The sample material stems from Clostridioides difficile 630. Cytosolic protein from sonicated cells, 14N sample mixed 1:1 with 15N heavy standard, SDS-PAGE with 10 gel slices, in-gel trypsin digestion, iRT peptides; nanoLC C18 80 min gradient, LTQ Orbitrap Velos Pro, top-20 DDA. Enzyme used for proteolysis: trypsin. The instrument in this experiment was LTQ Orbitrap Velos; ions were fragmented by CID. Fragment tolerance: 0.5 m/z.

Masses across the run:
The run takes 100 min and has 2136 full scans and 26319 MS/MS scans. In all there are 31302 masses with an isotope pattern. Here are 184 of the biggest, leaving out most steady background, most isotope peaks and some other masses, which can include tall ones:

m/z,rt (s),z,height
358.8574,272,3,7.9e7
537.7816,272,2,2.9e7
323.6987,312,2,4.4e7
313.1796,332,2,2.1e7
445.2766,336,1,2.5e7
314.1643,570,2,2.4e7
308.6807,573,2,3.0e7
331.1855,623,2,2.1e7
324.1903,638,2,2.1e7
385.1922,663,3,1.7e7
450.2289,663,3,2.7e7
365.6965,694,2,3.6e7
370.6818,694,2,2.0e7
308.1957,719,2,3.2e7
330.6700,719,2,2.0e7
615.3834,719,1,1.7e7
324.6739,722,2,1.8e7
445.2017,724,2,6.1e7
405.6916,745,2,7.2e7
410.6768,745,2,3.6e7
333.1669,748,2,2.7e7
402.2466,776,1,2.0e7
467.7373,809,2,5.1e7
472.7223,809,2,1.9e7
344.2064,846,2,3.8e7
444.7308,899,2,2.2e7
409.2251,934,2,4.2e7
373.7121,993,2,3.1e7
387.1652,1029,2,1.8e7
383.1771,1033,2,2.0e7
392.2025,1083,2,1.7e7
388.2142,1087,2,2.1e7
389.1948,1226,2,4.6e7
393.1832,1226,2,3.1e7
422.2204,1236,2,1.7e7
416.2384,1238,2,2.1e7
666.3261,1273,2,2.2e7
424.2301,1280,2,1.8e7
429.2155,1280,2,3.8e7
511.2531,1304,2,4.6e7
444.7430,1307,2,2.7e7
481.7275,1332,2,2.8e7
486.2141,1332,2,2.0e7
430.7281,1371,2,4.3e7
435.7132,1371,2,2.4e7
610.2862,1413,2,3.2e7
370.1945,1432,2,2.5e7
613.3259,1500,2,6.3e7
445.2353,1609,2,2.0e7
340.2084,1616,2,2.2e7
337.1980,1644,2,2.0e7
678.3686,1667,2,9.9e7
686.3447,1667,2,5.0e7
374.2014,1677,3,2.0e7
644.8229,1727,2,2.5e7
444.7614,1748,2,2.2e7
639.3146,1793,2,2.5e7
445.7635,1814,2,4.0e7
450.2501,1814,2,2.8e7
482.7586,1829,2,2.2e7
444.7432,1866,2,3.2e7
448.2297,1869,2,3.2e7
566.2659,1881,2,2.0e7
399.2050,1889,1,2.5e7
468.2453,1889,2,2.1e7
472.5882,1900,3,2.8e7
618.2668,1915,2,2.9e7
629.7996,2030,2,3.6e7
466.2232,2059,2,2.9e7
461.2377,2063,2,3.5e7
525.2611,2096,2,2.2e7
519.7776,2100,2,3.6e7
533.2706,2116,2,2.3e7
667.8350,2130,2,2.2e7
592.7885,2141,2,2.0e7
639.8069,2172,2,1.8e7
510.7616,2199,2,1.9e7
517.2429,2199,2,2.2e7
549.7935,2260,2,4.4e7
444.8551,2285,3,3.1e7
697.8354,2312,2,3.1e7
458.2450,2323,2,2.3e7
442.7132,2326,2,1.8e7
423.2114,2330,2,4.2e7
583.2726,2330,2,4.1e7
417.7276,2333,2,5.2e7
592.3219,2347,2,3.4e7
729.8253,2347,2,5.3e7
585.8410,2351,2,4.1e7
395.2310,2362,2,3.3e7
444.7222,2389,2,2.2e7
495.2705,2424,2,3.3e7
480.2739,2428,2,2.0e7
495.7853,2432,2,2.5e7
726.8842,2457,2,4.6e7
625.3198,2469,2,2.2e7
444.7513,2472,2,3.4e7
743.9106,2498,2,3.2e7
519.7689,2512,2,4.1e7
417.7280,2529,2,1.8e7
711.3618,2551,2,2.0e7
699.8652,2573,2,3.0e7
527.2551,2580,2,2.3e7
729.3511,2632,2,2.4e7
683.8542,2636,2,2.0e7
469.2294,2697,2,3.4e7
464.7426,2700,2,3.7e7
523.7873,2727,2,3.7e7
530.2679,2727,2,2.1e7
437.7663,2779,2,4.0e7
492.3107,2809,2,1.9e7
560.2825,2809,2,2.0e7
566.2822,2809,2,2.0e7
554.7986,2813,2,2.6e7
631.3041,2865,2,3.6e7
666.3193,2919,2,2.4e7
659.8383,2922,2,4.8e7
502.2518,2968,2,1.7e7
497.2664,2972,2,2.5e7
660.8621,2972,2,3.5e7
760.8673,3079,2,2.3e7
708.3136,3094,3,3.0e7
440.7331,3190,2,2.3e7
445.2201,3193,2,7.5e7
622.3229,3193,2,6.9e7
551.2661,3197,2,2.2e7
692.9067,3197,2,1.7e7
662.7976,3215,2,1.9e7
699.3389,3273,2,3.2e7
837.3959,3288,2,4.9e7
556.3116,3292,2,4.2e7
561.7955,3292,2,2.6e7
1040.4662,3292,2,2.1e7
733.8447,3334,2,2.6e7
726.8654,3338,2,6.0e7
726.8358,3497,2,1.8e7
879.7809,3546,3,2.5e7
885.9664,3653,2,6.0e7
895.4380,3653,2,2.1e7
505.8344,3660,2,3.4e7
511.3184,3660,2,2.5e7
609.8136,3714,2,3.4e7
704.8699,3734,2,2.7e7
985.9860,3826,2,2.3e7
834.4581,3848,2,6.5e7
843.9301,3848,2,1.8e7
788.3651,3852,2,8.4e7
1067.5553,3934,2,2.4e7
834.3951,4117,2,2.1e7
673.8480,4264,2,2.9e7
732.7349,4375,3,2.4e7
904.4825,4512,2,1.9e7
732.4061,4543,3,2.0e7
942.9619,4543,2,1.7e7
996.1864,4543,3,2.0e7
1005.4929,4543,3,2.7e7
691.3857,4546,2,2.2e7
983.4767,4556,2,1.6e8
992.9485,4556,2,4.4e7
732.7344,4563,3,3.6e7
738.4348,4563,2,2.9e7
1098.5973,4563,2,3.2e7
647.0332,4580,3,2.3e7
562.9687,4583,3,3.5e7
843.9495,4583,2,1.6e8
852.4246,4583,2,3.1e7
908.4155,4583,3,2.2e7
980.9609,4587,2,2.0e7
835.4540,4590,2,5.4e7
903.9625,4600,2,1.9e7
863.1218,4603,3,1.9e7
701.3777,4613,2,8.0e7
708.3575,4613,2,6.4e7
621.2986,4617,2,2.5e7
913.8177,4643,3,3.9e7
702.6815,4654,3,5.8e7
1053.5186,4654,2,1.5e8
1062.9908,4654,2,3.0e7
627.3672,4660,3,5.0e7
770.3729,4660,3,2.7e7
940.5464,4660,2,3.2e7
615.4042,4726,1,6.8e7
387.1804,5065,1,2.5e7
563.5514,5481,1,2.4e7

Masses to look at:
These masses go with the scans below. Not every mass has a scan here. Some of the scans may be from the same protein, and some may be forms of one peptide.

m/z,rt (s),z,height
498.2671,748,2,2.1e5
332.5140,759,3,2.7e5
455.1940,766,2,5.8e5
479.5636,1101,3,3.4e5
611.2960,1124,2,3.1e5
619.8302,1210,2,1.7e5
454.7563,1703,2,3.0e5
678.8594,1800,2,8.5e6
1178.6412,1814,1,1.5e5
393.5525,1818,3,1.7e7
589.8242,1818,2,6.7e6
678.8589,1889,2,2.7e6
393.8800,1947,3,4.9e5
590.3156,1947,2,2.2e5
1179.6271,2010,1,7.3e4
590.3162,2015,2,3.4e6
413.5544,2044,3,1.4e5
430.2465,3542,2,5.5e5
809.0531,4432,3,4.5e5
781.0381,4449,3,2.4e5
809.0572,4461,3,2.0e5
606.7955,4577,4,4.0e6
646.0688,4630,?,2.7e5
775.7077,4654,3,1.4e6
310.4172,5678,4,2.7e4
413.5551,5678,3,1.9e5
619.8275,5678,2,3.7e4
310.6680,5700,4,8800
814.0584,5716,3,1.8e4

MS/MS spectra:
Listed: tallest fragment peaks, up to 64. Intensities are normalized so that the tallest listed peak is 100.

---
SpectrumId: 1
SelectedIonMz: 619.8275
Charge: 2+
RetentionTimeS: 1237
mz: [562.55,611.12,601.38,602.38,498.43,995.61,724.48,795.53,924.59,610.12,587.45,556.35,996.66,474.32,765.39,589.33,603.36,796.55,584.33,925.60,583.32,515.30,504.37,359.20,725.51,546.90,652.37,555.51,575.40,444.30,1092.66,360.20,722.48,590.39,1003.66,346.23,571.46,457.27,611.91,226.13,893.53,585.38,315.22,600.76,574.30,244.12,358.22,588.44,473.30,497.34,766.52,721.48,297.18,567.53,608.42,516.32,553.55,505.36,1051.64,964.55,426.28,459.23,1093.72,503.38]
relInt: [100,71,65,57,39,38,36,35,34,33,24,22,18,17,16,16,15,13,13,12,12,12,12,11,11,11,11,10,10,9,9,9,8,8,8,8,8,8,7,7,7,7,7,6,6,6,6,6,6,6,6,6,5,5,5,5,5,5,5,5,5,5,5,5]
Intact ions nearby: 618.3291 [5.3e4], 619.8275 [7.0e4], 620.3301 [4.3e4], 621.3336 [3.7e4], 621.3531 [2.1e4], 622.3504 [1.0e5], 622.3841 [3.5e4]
Leading candidate: DKAEAHIQAGAK (0.99)
From: Glyceraldehyde-3-phosphate dehydrogenase (gapA, Q181T9)
Labelled peaks: [(562.55, "y11(2+)"), (611.12, "p-H2O(2+)"), (498.43, "y10(2+)"), (995.61, "y10"), (724.48, "y7"), (795.53, "y8"), (924.59, "y9"), (587.45, "y6"), (996.66, "y10 M+1"), (474.32, "y5"), (765.39, "b7"), (796.55, "y8 M+1"), (925.60, "y9 M+1"), (515.30, "b5"), (725.51, "y7 M+1"), (546.90, "b11(2+)"), (652.37, "b6"), (444.30, "b4"), (1092.66, "b11"), (1003.66, "b10-H2O"), (346.23, "y4"), (457.27, "y5-NH3"), (226.13, "b2-H2O"), (893.53, "b8"), (315.22, "b3"), (244.12, "b2"), (588.44, "y6 M+1"), (497.34, "b5-H2O"), (766.52, "b7 M+1"), (297.18, "b3-H2O"), (516.32, "b5 M+1"), (964.55, "b9"), (426.28, "b4-H2O"), (1093.72, "b11 M+1")]

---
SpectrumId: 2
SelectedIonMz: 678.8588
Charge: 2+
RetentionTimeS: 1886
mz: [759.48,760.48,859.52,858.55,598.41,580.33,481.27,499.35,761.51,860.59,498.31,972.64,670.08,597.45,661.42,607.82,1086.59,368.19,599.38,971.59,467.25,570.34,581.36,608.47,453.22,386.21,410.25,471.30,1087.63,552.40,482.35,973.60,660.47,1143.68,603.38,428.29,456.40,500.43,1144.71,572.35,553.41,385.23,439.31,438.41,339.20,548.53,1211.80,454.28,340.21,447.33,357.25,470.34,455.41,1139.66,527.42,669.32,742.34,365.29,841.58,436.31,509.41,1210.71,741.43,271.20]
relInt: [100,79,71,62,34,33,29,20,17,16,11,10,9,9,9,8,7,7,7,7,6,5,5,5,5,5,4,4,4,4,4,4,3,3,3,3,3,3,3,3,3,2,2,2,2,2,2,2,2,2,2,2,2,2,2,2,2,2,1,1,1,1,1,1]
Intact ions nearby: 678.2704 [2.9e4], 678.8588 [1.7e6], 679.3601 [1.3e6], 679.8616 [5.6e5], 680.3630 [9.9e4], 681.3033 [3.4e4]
Leading candidate: AAAGN(+0.98)IVPNTTGAAK (0.95)
From: Glyceraldehyde-3-phosphate dehydrogenase (gapA, Q181T9)
Labelled peaks: [(759.48, "y8"), (858.55, "y9"), (598.41, "b7"), (580.33, "b7-H2O"), (481.27, "b6-H2O"), (499.35, "b6"), (670.08, "p-H2O(2+)"), (607.82, "y13(2+)"), (1086.59, "y11"), (368.19, "b5-H2O"), (599.38, "b7 M+1"), (971.59, "y10"), (386.21, "b5"), (471.30, "a6"), (1087.63, "y11 M+1"), (1143.68, "y12"), (500.43, "b6 M+1"), (1144.71, "y12 M+1"), (572.35, "y12(2+)"), (447.33, "y5"), (1139.66, "b13"), (1210.71, "b14")]

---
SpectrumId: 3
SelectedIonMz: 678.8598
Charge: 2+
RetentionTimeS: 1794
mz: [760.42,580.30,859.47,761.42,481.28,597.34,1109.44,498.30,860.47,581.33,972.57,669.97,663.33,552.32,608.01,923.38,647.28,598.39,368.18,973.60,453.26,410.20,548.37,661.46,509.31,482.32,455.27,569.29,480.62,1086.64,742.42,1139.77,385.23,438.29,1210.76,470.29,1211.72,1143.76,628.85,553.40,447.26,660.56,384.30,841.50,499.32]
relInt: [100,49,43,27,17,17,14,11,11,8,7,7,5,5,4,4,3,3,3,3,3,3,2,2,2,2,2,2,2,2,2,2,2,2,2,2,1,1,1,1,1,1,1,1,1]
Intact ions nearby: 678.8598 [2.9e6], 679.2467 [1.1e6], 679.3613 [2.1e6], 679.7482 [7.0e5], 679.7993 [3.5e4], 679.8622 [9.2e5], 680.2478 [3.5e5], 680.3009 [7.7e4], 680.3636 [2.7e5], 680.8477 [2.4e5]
Leading candidate: AAAGNIVPN(+0.98)TTGAAK (0.98)
From: Glyceraldehyde-3-phosphate dehydrogenase (gapA, Q181T9)
Labelled peaks: [(760.42, "y8"), (580.30, "b7-NH3"), (859.47, "y9"), (761.42, "y8 M+1"), (481.28, "b6-NH3"), (597.34, "b7"), (498.30, "b6"), (860.47, "y9 M+1"), (581.33, "b7-NH3 M+1"), (972.57, "y10"), (669.97, "p-H2O(2+)"), (663.33, "y7"), (608.01, "y13(2+)"), (598.39, "b7 M+1"), (368.18, "b5-NH3"), (973.60, "y10 M+1"), (548.37, "y6"), (482.32, "b6-NH3 M+1"), (569.29, "a7"), (742.42, "y8-H2O"), (385.23, "b5"), (447.26, "y5"), (841.50, "y9-H2O"), (499.32, "b6 M+1")]

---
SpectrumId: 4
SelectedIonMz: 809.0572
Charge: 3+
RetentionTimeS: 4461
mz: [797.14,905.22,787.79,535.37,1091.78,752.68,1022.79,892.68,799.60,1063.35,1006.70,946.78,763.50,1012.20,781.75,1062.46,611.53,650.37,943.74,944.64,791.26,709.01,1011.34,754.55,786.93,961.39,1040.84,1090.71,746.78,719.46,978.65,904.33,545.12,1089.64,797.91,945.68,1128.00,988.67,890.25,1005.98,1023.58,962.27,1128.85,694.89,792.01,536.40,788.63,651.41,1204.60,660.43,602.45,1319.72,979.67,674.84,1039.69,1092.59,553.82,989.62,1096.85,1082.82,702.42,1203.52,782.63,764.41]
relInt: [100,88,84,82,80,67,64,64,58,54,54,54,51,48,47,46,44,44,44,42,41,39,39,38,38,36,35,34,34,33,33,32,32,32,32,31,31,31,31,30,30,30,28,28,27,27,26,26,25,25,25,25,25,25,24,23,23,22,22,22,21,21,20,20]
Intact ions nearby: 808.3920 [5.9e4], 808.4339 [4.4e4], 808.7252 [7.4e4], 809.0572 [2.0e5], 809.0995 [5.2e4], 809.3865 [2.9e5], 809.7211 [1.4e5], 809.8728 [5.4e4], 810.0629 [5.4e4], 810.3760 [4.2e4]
Leading candidate: GLMTTIHAYTN(+0.98)DQNTLDGPHPK (0.70) or GLMTTIHAYTNDQN(+0.98)TLDGPHPK (0.10)
The site of the modification is ambiguous.
From: Glyceraldehyde-3-phosphate dehydrogenase (gapA, Q181T9), if the peptide is right
Labelled peaks for the leading candidate: [(905.22, "y16(2+)"), (535.37, "y5"), (1091.78, "b20(2+)"), (752.68, "y20(3+)"), (763.50, "y7"), (1012.20, "y18(2+)"), (781.75, "b14(2+)"), (1062.46, "y19(2+)"), (611.53, "y11(2+)"), (650.37, "y6"), (709.01, "y19(3+)"), (754.55, "b7"), (961.39, "y17(2+)"), (719.46, "y13(2+)"), (978.65, "y9"), (1089.64, "b10"), (1128.00, "y20(2+)"), (988.67, "b9"), (792.01, "y14-H2O(2+)"), (536.40, "y5 M+1"), (1204.60, "b11"), (1319.72, "b12"), (979.67, "y9 M+1"), (553.82, "y10(2+)"), (989.62, "b9 M+1"), (1082.82, "b20-H2O(2+)"), (764.41, "y7 M+1")]

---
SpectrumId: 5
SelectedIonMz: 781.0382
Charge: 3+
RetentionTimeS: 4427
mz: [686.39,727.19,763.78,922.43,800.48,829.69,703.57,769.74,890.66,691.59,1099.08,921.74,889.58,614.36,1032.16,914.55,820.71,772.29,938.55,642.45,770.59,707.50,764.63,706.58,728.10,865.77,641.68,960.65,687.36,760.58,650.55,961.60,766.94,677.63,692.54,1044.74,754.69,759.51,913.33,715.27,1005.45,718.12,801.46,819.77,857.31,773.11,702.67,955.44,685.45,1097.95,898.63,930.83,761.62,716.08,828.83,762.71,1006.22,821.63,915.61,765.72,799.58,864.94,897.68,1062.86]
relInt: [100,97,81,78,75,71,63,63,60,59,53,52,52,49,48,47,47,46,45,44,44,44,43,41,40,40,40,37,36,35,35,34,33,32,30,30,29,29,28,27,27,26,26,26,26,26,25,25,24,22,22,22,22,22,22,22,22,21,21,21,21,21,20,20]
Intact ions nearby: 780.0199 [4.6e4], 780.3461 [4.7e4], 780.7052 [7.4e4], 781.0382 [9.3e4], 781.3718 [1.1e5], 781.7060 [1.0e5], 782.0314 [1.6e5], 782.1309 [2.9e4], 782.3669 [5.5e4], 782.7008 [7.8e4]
Leading candidate: MM(+15.99)EQQDKFEVVAINDLTDAK (0.60) or M(+15.99)MEQQDKFEVVAINDLTDAK (0.30)
The site of the modification is ambiguous.
From: Glyceraldehyde-3-phosphate dehydrogenase (gapA, Q181T9)
Labelled peaks for the leading candidate: [(727.19, "b12(2+)"), (691.59, "b11(2+)"), (889.58, "y8"), (1032.16, "y18(2+)"), (641.68, "b10(2+)"), (960.65, "y9"), (718.12, "y13(2+) or b12-H2O(2+)"), (1097.95, "b19(2+)"), (1062.86, "b18(2+)")]

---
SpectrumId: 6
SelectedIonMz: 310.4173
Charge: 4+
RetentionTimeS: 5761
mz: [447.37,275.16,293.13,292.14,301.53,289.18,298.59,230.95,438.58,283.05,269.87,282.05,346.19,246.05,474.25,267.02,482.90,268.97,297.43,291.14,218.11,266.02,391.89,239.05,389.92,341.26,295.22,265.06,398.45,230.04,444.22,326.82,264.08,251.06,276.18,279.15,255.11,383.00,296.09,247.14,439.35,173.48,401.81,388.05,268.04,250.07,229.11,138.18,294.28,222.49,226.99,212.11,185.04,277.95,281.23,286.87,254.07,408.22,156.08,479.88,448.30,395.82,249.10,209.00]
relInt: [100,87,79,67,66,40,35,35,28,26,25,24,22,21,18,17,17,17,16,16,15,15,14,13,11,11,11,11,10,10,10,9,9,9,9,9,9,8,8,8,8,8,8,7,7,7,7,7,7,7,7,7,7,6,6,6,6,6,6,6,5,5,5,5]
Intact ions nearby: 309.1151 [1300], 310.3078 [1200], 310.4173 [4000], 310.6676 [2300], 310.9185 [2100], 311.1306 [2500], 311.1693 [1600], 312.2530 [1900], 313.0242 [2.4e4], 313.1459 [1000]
The same neutral mass as scan 1, in a different charge state, but 75 min later. The peaks in common include scan 1's b4, y4 and y5.
Leading candidate: DKAEAHIQAGAK (0.99)
From: Glyceraldehyde-3-phosphate dehydrogenase (gapA, Q181T9)
Labelled peaks: [(447.37, "b8(2+)"), (275.16, "y3"), (298.59, "b8(3+)"), (346.19, "y4"), (474.25, "y5"), (482.90, "b9(2+)"), (218.11, "y2"), (398.45, "y8(2+)"), (444.22, "b4")]

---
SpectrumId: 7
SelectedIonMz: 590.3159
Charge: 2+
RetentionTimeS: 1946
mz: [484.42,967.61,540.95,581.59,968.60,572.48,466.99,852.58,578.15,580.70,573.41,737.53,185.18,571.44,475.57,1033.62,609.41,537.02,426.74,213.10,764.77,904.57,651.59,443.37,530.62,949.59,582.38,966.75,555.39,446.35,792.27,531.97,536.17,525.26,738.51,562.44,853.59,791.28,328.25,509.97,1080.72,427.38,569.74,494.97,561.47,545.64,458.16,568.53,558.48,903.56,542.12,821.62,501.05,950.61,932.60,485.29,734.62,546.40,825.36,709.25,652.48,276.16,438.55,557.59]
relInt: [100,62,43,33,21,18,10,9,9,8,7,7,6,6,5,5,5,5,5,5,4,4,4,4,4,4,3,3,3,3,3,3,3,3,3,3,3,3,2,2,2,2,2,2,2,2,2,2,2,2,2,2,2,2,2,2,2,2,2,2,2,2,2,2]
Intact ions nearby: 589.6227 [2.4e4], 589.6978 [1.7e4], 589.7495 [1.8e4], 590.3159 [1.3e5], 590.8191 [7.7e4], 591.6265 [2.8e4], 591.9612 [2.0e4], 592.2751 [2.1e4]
Leading candidate: VLN(+0.98)DKYGIEK (0.99)
From: Glyceraldehyde-3-phosphate dehydrogenase (gapA, Q181T9)
Labelled peaks: [(484.42, "y8(2+)"), (967.61, "y8"), (540.95, "y9(2+)"), (581.59, "p-H2O(2+)"), (968.60, "y8 M+1"), (852.58, "y7"), (737.53, "y6"), (185.18, "a2"), (571.44, "b5"), (1033.62, "b9"), (609.41, "y5"), (904.57, "b8"), (443.37, "b4"), (949.59, "y8-H2O"), (446.35, "y4"), (738.51, "y6 M+1"), (853.59, "y7 M+1"), (328.25, "b3"), (1080.72, "y9")]

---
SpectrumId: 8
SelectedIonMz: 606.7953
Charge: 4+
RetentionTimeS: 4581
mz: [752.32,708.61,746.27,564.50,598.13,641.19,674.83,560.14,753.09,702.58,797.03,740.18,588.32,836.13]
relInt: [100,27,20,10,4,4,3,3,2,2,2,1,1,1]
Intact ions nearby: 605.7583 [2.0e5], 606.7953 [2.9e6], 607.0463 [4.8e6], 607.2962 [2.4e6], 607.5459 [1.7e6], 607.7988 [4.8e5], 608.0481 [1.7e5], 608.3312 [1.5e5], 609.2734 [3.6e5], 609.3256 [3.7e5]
Leading candidate: GLMTTIHAYTNDQNTLDGPHPK (0.60)
From: Glyceraldehyde-3-phosphate dehydrogenase (gapA, Q181T9), if the peptide is right
Labelled peaks: [(752.32, "y20(3+)"), (708.61, "y19(3+)"), (746.27, "y7-NH3 or y20-H2O(3+)"), (641.19, "y17(3+)"), (674.83, "y18(3+)")]

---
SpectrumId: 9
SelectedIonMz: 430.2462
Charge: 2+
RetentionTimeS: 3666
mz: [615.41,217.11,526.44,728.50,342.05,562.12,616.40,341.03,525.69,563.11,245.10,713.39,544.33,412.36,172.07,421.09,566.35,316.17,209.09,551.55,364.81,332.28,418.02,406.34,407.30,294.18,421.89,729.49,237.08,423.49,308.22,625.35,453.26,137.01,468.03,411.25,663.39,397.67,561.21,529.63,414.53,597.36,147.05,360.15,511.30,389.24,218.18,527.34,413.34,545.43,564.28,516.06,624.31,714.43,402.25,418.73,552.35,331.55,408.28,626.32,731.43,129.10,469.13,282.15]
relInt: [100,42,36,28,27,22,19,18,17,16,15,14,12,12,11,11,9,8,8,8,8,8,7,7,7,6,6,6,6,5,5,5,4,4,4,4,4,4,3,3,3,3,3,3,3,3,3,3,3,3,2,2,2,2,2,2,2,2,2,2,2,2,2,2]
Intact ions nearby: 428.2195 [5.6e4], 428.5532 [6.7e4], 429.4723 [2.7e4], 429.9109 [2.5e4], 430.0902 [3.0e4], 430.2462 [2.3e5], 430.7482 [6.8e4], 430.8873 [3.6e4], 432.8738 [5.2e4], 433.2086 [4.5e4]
Leading candidate: MLAHLFK (0.99)
From: Glyceraldehyde-3-phosphate dehydrogenase (gapA, Q181T9)
Labelled peaks: [(615.41, "y5"), (217.11, "a2"), (728.50, "y6"), (616.40, "y5 M+1"), (245.10, "b2"), (713.39, "b6"), (544.33, "y4"), (421.09, "p-H2O(2+)"), (566.35, "b5"), (316.17, "b3"), (407.30, "y3"), (294.18, "y2"), (729.49, "y6 M+1"), (453.26, "b4"), (597.36, "y5-H2O"), (147.05, "y1"), (389.24, "y3-H2O"), (545.43, "y4 M+1"), (714.43, "b6 M+1"), (408.28, "y3 M+1"), (129.10, "y1-H2O")]

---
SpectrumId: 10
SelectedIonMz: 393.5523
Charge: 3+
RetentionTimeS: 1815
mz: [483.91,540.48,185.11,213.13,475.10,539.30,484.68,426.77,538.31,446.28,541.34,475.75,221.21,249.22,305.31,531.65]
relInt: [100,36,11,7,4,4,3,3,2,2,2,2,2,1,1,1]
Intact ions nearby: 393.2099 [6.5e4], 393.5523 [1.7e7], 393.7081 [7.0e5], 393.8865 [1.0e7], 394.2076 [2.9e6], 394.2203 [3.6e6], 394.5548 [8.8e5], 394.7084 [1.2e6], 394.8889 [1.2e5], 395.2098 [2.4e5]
Leading candidate: VLNDKYGIEK (0.99)
From: Glyceraldehyde-3-phosphate dehydrogenase (gapA, Q181T9)
Labelled peaks: [(483.91, "y8(2+)"), (540.48, "y9(2+)"), (185.11, "a2"), (213.13, "b2"), (426.77, "y7(2+)")]

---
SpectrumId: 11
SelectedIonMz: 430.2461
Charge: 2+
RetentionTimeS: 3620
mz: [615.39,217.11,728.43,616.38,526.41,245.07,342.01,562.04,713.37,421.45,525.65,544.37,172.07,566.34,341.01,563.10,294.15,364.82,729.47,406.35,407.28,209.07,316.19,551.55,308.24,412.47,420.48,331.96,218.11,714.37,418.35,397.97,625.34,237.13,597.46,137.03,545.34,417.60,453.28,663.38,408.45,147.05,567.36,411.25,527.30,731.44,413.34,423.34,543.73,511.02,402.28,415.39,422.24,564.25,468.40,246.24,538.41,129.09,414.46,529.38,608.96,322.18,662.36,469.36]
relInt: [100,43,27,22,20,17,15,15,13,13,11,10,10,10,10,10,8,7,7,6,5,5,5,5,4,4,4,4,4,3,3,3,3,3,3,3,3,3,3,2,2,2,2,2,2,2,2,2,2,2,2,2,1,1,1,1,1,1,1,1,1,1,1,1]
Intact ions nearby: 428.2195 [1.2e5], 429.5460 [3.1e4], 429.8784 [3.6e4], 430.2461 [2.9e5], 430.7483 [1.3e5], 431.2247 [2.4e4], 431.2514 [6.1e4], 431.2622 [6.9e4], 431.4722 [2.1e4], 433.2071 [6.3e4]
The same precursor as scan 9. Recurring here: that scan's b5, b6, y1, y2, y3, y4, y5 and y6.
Leading candidate: MLAHLFK (0.99)
From: Glyceraldehyde-3-phosphate dehydrogenase (gapA, Q181T9)
Labelled peaks: [(615.39, "y5"), (217.11, "a2"), (728.43, "y6"), (616.38, "y5 M+1"), (245.07, "b2"), (713.37, "b6"), (421.45, "p-H2O(2+)"), (544.37, "y4"), (566.34, "b5"), (294.15, "y2"), (364.82, "y6(2+)"), (729.47, "y6 M+1"), (407.28, "y3"), (316.19, "b3"), (308.24, "y5(2+)"), (714.37, "b6 M+1"), (545.34, "y4 M+1"), (453.28, "b4"), (147.05, "y1"), (567.36, "b5 M+1")]

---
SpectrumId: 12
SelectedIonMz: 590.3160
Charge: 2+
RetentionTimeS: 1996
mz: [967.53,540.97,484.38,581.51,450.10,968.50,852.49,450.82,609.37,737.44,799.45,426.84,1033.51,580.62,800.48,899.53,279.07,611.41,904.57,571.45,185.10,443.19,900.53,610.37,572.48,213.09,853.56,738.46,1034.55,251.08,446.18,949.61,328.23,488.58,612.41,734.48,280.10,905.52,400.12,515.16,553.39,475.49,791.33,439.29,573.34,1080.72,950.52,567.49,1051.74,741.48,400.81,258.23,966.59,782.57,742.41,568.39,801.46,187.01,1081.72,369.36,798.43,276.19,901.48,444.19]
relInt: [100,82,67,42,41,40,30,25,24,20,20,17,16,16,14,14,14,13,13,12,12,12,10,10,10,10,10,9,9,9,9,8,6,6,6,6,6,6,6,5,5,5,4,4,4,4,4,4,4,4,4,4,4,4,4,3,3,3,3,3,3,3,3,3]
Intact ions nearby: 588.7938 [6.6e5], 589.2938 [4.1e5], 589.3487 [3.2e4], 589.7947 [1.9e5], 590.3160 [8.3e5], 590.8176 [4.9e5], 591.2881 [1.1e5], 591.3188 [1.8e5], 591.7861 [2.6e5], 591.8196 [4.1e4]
Same precursor as scan 7. Recurring here: scan 7's y4, y5, y6, y7, y8, y8(2+), y9 and y9(2+).
Leading candidate: VLN(+0.98)DKYGIEK (0.99)
From: Glyceraldehyde-3-phosphate dehydrogenase (gapA, Q181T9)
Labelled peaks: [(967.53, "y8"), (540.97, "y9(2+)"), (484.38, "y8(2+)"), (581.51, "p-H2O(2+)"), (968.50, "y8 M+1"), (852.49, "y7"), (609.37, "y5"), (737.44, "y6"), (426.84, "y7(2+)"), (1033.51, "b9"), (904.57, "b8"), (571.45, "b5"), (185.10, "a2"), (443.19, "b4"), (610.37, "y5 M+1"), (213.09, "b2"), (853.56, "y7 M+1"), (738.46, "y6 M+1"), (1034.55, "b9 M+1"), (446.18, "y4"), (949.61, "y8-H2O"), (328.23, "b3"), (734.48, "b6"), (905.52, "b8 M+1"), (553.39, "b5-H2O"), (791.33, "b7"), (1080.72, "y9"), (258.23, "y2-H2O"), (1081.72, "y9 M+1"), (369.36, "y6(2+)"), (276.19, "y2"), (444.19, "b4 M+1")]

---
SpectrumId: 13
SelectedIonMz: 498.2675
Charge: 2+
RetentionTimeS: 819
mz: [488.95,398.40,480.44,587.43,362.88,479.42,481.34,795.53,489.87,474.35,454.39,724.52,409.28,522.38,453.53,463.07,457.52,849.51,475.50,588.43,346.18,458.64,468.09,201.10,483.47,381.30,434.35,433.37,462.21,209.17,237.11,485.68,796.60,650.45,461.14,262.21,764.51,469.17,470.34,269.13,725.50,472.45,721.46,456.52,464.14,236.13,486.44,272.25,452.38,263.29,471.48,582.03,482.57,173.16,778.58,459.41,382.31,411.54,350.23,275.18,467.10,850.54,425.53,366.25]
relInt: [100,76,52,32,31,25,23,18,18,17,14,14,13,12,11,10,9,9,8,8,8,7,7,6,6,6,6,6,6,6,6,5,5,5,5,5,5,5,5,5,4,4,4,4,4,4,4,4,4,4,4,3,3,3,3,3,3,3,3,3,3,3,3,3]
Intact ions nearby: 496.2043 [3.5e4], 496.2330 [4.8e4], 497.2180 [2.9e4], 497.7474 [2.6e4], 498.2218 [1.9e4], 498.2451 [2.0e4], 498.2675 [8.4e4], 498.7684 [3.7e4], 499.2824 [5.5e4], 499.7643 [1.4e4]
Against scan 6, the neutral mass is about 243.12 Da lighter. Shared peaks include that scan's y3, y5 and y8(2+). Shifted by that mass: scan 6's b4 to 201.10 (b2 here).
Leading candidate: AEAHIQAGAK (0.99)
From: Glyceraldehyde-3-phosphate dehydrogenase (gapA, Q181T9)
Labelled peaks: [(488.95, "p-H2O(2+)"), (398.40, "y8(2+)"), (587.43, "y6"), (362.88, "y7(2+)"), (795.53, "y8"), (474.35, "y5"), (724.52, "y7"), (409.28, "b4"), (522.38, "b5"), (463.07, "y9(2+)"), (849.51, "b9"), (588.43, "y6 M+1"), (201.10, "b2"), (381.30, "a4"), (796.60, "y8 M+1"), (650.45, "b6"), (725.50, "y7 M+1"), (721.46, "b7"), (272.25, "b3"), (173.16, "a2"), (275.18, "y3"), (850.54, "b9 M+1")]

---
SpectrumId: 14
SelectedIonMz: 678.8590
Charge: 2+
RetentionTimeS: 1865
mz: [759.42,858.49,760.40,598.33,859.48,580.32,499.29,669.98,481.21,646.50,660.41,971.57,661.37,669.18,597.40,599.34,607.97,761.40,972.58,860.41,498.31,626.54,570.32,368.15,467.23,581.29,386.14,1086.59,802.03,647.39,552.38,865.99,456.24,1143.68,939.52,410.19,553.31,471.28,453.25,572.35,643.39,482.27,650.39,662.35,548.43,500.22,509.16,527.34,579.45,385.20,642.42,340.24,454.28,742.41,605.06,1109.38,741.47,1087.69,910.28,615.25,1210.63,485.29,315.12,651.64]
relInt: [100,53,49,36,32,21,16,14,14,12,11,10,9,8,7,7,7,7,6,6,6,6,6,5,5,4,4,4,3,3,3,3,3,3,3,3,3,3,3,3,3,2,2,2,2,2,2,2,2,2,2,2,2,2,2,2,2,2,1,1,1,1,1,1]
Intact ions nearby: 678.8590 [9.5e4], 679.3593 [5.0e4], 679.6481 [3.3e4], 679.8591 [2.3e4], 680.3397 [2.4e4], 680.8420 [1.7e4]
Same precursor as scan 2 and at about the same time. The peaks in common include that scan's b14, y8, y9, y10, y11, y12, y12(2+) and y13(2+).
Leading candidate: AAAGN(+0.98)IVPNTTGAAK (0.95)
From: Glyceraldehyde-3-phosphate dehydrogenase (gapA, Q181T9)
Labelled peaks: [(759.42, "y8"), (858.49, "y9"), (760.40, "y8 M+1"), (598.33, "b7"), (859.48, "y9 M+1"), (580.32, "b7-H2O"), (499.29, "b6"), (669.98, "p-H2O(2+)"), (481.21, "b6-H2O"), (971.57, "y10"), (599.34, "b7 M+1"), (607.97, "y13(2+)"), (972.58, "y10 M+1"), (570.32, "a7"), (368.15, "b5-H2O"), (386.14, "b5"), (1086.59, "y11"), (1143.68, "y12"), (471.28, "a6"), (572.35, "y12(2+)"), (643.39, "y14(2+)"), (548.43, "y6"), (500.22, "b6 M+1"), (1087.69, "y11 M+1"), (1210.63, "b14")]

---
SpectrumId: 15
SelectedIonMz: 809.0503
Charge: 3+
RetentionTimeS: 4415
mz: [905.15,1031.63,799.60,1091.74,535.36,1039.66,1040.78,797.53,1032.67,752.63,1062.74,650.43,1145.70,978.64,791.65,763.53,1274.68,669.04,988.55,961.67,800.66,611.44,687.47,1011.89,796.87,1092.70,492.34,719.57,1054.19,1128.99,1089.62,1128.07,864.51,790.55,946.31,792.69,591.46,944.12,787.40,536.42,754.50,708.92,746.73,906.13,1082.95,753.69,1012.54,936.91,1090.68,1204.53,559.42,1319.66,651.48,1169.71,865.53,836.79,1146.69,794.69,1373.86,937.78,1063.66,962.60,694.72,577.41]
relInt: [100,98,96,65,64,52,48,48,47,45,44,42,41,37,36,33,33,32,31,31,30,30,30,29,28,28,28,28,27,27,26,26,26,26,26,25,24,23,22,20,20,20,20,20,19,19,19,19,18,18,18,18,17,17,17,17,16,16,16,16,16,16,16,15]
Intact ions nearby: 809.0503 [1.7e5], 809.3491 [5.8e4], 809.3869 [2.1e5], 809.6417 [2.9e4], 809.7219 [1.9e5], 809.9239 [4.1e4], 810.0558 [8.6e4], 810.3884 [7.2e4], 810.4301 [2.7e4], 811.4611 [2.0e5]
Leading candidate: GLMTTIHAYTN(+0.98)DQNTLDGPHPK (0.75) or GLMTTIHAYTNDQN(+0.98)TLDGPHPK (0.10) or GLMTTIHAYTNDQ(+0.98)NTLDGPHPK (0.10)
The site of the modification is ambiguous.
From: Glyceraldehyde-3-phosphate dehydrogenase (gapA, Q181T9)
Labelled peaks for the leading candidate: [(905.15, "y16(2+)"), (1091.74, "b20(2+)"), (535.36, "y5"), (752.63, "y20(3+)"), (1062.74, "y19(2+)"), (650.43, "y6"), (978.64, "y9"), (763.53, "y7"), (669.04, "y12(2+)"), (988.55, "b9"), (961.67, "y17(2+)"), (611.44, "y11(2+)"), (719.57, "y13(2+)"), (1089.62, "b10"), (1128.07, "y20(2+)"), (864.51, "y8"), (946.31, "b17(2+)"), (536.42, "y5 M+1"), (754.50, "b7"), (1090.68, "b10 M+1"), (1319.66, "b12"), (651.48, "y6 M+1"), (865.53, "y8 M+1"), (836.79, "y15(2+)")]

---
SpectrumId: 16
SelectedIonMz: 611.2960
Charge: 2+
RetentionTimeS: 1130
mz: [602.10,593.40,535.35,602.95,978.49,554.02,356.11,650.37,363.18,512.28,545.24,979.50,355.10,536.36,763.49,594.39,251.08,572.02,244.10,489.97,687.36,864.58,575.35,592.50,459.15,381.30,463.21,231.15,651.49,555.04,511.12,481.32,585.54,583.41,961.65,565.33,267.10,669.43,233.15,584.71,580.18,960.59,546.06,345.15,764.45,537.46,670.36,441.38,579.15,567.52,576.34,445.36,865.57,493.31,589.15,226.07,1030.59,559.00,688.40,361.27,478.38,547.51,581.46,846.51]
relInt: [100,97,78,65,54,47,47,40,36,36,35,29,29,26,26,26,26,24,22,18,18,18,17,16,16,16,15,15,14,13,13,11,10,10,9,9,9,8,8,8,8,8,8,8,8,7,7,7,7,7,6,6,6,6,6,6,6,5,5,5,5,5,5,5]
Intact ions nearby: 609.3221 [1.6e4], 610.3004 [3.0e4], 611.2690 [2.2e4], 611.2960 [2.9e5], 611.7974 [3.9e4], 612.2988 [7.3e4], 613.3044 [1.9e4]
Leading candidate: DQNTLDGPHPK (0.99)
From: Glyceraldehyde-3-phosphate dehydrogenase (gapA, Q181T9)
Labelled peaks: [(602.10, "p-H2O(2+)"), (535.35, "y5"), (978.49, "y9 or b9"), (554.02, "y10(2+)"), (650.37, "y6"), (363.18, "y3-H2O"), (536.36, "y5 M+1"), (763.49, "y7"), (244.10, "b2"), (489.97, "y9(2+) or b9(2+)"), (687.36, "b6"), (864.58, "y8"), (459.15, "b4"), (381.30, "y3"), (651.49, "y6 M+1"), (669.43, "b6-H2O"), (960.59, "y9-H2O or b9-H2O"), (764.45, "y7 M+1"), (865.57, "y8 M+1"), (226.07, "b2-H2O"), (688.40, "b6 M+1"), (478.38, "y4"), (846.51, "y8-H2O")]

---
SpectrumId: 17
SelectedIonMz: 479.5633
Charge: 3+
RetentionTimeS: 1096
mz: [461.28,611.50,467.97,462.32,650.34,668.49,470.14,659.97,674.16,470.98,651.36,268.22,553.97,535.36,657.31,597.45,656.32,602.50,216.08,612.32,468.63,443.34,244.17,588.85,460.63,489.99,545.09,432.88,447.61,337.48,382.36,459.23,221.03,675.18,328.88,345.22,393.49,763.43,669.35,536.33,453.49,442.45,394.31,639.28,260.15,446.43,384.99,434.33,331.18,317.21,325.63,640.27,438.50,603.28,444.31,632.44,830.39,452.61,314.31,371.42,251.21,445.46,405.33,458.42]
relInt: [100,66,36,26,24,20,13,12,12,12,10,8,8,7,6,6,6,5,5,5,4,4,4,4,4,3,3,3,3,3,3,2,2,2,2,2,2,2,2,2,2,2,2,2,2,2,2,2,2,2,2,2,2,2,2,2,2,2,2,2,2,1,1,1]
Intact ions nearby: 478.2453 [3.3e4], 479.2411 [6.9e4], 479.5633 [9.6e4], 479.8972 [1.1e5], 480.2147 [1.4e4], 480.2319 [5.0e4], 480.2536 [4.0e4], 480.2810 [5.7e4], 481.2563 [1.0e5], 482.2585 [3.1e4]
Against scan 16, this peptide measures about 215.09 Da heavier. Shared peaks include that scan's y5, y6, y7 and y10(2+). Moved by the same mass: that scan's b2 to 459.23 (b4 here), b4 to 674.16 (b6 here).
Leading candidate: TNDQNTLDGPHPK (0.99)
From: Glyceraldehyde-3-phosphate dehydrogenase (gapA, Q181T9)
Labelled peaks: [(461.28, "y4-NH3"), (611.50, "y11(2+)"), (462.32, "y4-NH3 M+1"), (650.34, "y6"), (668.49, "y12(2+)"), (674.16, "b6"), (651.36, "y6 M+1"), (268.22, "y5(2+)"), (553.97, "y10(2+)"), (535.36, "y5"), (597.45, "b11(2+)"), (656.32, "b6-H2O"), (216.08, "b2"), (244.17, "y2"), (489.99, "y9(2+)"), (432.88, "y8(2+)"), (382.36, "y7(2+)"), (459.23, "b4"), (675.18, "b6 M+1"), (763.43, "y7"), (536.33, "y5 M+1")]

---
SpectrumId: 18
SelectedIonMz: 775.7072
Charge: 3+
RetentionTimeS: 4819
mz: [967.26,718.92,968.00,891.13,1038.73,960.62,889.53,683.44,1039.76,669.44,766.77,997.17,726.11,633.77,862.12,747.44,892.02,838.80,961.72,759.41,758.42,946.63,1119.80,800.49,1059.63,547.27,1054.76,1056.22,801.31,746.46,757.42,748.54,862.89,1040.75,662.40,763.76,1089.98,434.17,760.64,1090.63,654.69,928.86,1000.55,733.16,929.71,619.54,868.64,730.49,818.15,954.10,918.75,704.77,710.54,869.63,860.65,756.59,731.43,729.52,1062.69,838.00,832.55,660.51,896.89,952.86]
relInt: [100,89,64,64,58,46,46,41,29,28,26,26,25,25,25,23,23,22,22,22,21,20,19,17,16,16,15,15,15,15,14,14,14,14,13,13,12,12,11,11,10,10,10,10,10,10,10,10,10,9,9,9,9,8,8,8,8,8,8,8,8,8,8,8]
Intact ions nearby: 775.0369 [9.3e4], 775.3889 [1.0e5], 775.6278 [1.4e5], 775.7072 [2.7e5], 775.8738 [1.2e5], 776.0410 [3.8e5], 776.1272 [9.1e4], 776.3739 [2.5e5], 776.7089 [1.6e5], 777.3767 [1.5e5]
Leading candidate: MMEQQDKFEVVAINDLTDAK (0.99)
From: Glyceraldehyde-3-phosphate dehydrogenase (gapA, Q181T9)
Labelled peaks: [(967.26, "y17(2+)"), (718.92, "b12(2+)"), (1038.73, "b8"), (960.62, "y9"), (889.53, "y8"), (683.44, "b11(2+)"), (1039.76, "b8 M+1"), (997.17, "b17(2+)"), (633.77, "b10(2+)"), (961.72, "y9 M+1"), (759.41, "y7-NH3"), (758.42, "y7-H2O"), (946.63, "b16(2+)"), (1059.63, "y10"), (547.27, "y5"), (1054.76, "b18(2+)"), (662.40, "y6"), (1089.98, "b19(2+)"), (434.17, "y4"), (832.55, "b14(2+)")]

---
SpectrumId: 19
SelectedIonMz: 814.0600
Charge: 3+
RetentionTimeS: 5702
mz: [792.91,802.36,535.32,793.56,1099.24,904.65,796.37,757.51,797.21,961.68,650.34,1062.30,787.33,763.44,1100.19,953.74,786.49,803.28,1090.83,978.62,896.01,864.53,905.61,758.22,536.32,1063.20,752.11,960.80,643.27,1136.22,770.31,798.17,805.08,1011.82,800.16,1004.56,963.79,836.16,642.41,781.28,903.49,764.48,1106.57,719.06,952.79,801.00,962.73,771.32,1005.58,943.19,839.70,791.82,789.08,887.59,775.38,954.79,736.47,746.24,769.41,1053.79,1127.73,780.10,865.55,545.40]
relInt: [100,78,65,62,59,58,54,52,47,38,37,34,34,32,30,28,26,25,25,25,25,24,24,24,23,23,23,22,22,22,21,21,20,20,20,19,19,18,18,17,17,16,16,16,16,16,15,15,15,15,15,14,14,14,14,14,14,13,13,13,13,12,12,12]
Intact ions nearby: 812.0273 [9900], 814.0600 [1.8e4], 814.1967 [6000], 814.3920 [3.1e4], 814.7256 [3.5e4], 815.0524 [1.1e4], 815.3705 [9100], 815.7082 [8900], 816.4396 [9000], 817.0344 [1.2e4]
Compared with scan 17, the neutral mass is about 1003.49 Da heavier. Recurring here: scan 17's y5, y6 and y7. Moved by the same mass, divided by the ion's charge: scan 17's b11(2+) to 1099.24 (b20(2+) here).
Leading candidate: GLM(+15.99)TTIHAYTNDQNTLDGPHPK (0.99)
From: Glyceraldehyde-3-phosphate dehydrogenase (gapA, Q181T9)
Labelled peaks: [(535.32, "y5"), (1099.24, "b20(2+)"), (904.65, "y16(2+)"), (757.51, "y20(3+)"), (650.34, "y6"), (1062.30, "y19(2+)"), (763.44, "y7"), (953.74, "b17(2+)"), (978.62, "y9"), (864.53, "y8"), (536.32, "y5 M+1"), (1004.56, "b9"), (836.16, "y15(2+)"), (764.48, "y7 M+1"), (1106.57, "y10"), (719.06, "y13(2+)"), (1005.58, "b9 M+1"), (839.70, "b15(2+)"), (789.08, "b14(2+)"), (865.55, "y8 M+1")]

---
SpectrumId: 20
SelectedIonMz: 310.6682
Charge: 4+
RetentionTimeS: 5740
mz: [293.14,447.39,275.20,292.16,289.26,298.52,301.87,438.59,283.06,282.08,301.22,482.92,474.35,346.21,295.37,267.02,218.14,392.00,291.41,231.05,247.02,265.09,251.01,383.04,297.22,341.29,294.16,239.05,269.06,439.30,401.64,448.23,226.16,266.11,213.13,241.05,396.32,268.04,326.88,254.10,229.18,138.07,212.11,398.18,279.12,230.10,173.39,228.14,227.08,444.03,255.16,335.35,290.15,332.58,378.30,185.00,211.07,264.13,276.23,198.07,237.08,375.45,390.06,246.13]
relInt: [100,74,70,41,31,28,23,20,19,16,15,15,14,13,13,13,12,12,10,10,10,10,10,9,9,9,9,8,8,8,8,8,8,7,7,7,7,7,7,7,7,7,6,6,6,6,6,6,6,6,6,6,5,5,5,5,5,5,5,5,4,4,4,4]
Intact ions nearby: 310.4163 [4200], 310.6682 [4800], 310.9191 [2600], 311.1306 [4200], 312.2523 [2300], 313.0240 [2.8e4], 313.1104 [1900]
Leading candidate: DKAEAHIQAGAK with an M+1 precursor (0.99)
From: Glyceraldehyde-3-phosphate dehydrogenase (gapA, Q181T9)
Labelled peaks: [(447.39, "b8(2+)"), (275.20, "y3"), (482.92, "b9(2+)"), (474.35, "y5"), (346.21, "y4"), (218.14, "y2"), (297.22, "b3-H2O")]

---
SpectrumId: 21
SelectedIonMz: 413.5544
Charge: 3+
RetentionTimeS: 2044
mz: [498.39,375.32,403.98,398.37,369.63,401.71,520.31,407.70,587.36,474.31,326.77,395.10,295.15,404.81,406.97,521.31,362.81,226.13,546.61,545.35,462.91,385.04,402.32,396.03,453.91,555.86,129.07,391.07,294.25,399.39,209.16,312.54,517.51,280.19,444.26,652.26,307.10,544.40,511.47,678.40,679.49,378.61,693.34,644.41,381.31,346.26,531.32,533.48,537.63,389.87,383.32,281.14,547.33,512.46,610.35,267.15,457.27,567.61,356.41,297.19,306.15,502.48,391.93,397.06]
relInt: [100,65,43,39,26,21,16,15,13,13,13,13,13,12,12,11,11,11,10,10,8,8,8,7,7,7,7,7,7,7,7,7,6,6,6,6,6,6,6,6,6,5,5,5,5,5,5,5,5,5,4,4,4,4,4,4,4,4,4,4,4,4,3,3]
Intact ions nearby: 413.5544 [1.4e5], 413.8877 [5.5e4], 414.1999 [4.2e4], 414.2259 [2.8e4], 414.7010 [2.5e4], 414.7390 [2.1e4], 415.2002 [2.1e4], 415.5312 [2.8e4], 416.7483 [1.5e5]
The same neutral mass as scan 1, in a different charge state, but 13 min later. Shared peaks include that scan's b4, b6, b11(2+), y4, y5, y6 and y10(2+).
Leading candidate: DKAEAHIQAGAK (0.99)
From: Glyceraldehyde-3-phosphate dehydrogenase (gapA, Q181T9)
Labelled peaks: [(498.39, "y10(2+)"), (375.32, "y11(3+)"), (398.37, "y8(2+)"), (407.70, "p-H2O(3+)"), (587.36, "y6"), (474.31, "y5"), (326.77, "b6(2+)"), (362.81, "y7(2+)"), (226.13, "b2-H2O"), (546.61, "b11(2+)"), (462.91, "y9(2+)"), (444.26, "b4"), (652.26, "b6"), (346.26, "y4")]

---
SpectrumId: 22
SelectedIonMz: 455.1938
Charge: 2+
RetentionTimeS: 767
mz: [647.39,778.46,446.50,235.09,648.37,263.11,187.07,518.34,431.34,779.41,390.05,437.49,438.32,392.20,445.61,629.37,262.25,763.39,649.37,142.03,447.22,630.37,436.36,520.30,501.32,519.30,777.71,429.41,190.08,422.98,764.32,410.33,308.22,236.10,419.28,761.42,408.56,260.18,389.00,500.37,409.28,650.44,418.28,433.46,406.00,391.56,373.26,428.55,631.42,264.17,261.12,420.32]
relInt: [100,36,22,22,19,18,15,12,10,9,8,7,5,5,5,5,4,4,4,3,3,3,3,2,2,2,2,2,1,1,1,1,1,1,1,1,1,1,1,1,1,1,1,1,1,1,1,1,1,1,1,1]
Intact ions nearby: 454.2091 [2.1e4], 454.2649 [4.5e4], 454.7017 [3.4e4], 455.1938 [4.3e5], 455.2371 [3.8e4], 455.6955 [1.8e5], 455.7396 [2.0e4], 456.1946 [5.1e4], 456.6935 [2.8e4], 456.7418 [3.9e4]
Leading candidate: MMEQQDK (0.99)
From: Glyceraldehyde-3-phosphate dehydrogenase (gapA, Q181T9)
Labelled peaks: [(647.39, "y5"), (778.46, "y6"), (446.50, "p-H2O(2+)"), (235.09, "a2"), (648.37, "b5"), (263.11, "b2"), (518.34, "y4"), (779.41, "y6 M+1"), (390.05, "y6(2+)"), (392.20, "b3"), (629.37, "y5-H2O"), (262.25, "y2"), (763.39, "b6"), (649.37, "b5 M+1"), (520.30, "b4"), (501.32, "y4-NH3"), (519.30, "y4 M+1"), (764.32, "b6 M+1")]

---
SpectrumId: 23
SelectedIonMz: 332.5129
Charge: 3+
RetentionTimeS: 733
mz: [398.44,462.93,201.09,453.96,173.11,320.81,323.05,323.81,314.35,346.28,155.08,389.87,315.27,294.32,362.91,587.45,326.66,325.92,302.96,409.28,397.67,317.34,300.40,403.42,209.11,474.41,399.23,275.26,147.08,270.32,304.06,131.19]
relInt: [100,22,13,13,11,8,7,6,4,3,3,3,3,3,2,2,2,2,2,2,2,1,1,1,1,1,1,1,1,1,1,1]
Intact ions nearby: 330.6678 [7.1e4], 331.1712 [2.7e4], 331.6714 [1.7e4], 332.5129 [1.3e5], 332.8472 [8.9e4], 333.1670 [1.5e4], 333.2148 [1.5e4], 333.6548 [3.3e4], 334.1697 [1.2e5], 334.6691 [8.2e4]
Same neutral mass as scan 13, in a different charge state. The peaks in common include scan 13's b2, y6, y7(2+), y8(2+) and y9(2+).
Leading candidate: AEAHIQAGAK (0.99)
From: Glyceraldehyde-3-phosphate dehydrogenase (gapA, Q181T9)
Labelled peaks: [(398.44, "y8(2+)"), (462.93, "y9(2+)"), (201.09, "b2"), (453.96, "y9-H2O(2+)"), (173.11, "a2"), (346.28, "y4"), (294.32, "y6(2+)"), (362.91, "y7(2+)"), (587.45, "y6")]

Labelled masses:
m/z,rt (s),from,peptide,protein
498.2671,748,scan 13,AEAHIQAGAK,gapA
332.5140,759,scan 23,AEAHIQAGAK,gapA
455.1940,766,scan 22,MMEQQDK,gapA
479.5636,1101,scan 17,TNDQNTLDGPHPK,gapA
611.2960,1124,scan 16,DQNTLDGPHPK,gapA
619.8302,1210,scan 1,DKAEAHIQAGAK,gapA
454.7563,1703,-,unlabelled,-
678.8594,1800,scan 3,AAAGNIVPN(+0.98)TTGAAK,gapA
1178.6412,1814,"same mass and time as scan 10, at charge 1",VLNDKYGIEK,gapA
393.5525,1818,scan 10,VLNDKYGIEK,gapA
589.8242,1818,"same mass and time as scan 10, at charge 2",VLNDKYGIEK,gapA
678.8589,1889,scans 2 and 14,AAAGN(+0.98)IVPNTTGAAK,gapA
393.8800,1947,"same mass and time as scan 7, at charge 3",VLN(+0.98)DKYGIEK,gapA
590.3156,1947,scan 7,VLN(+0.98)DKYGIEK,gapA
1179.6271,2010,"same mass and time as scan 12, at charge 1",VLN(+0.98)DKYGIEK,gapA
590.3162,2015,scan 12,VLN(+0.98)DKYGIEK,gapA
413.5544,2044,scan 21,DKAEAHIQAGAK,gapA
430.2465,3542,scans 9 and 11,MLAHLFK,gapA
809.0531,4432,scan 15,GLMTTIHAYTN(+0.98)DQNTLDGPHPK (site uncertain),gapA
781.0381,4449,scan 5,MM(+15.99)EQQDKFEVVAINDLTDAK (site uncertain),gapA
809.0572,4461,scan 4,GLMTTIHAYTN(+0.98)DQNTLDGPHPK (uncertain),"gapA, if the peptide is right"
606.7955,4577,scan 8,GLMTTIHAYTNDQNTLDGPHPK (uncertain),"gapA, if the peptide is right"
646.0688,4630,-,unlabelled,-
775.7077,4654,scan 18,MMEQQDKFEVVAINDLTDAK,gapA
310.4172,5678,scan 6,DKAEAHIQAGAK,gapA
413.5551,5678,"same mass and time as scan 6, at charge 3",DKAEAHIQAGAK,gapA
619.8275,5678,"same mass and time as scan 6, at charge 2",DKAEAHIQAGAK,gapA
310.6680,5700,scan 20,DKAEAHIQAGAK with an M+1 precursor,gapA
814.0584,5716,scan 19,GLM(+15.99)TTIHAYTNDQNTLDGPHPK,gapA

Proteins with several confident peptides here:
- Scans 1, 2, 3, 5, 6, 7, 9, 10, 11, 12, 13, 14, 15, 16, 17, 18, 19, 20, 21, 22 and 23: 10 peptides of Glyceraldehyde-3-phosphate dehydrogenase (gapA, Q181T9). These scans cover residues 20-46, 104-115, 162-193 and 201-215 of its 335 residues. Scans 4 and 8 may belong here too.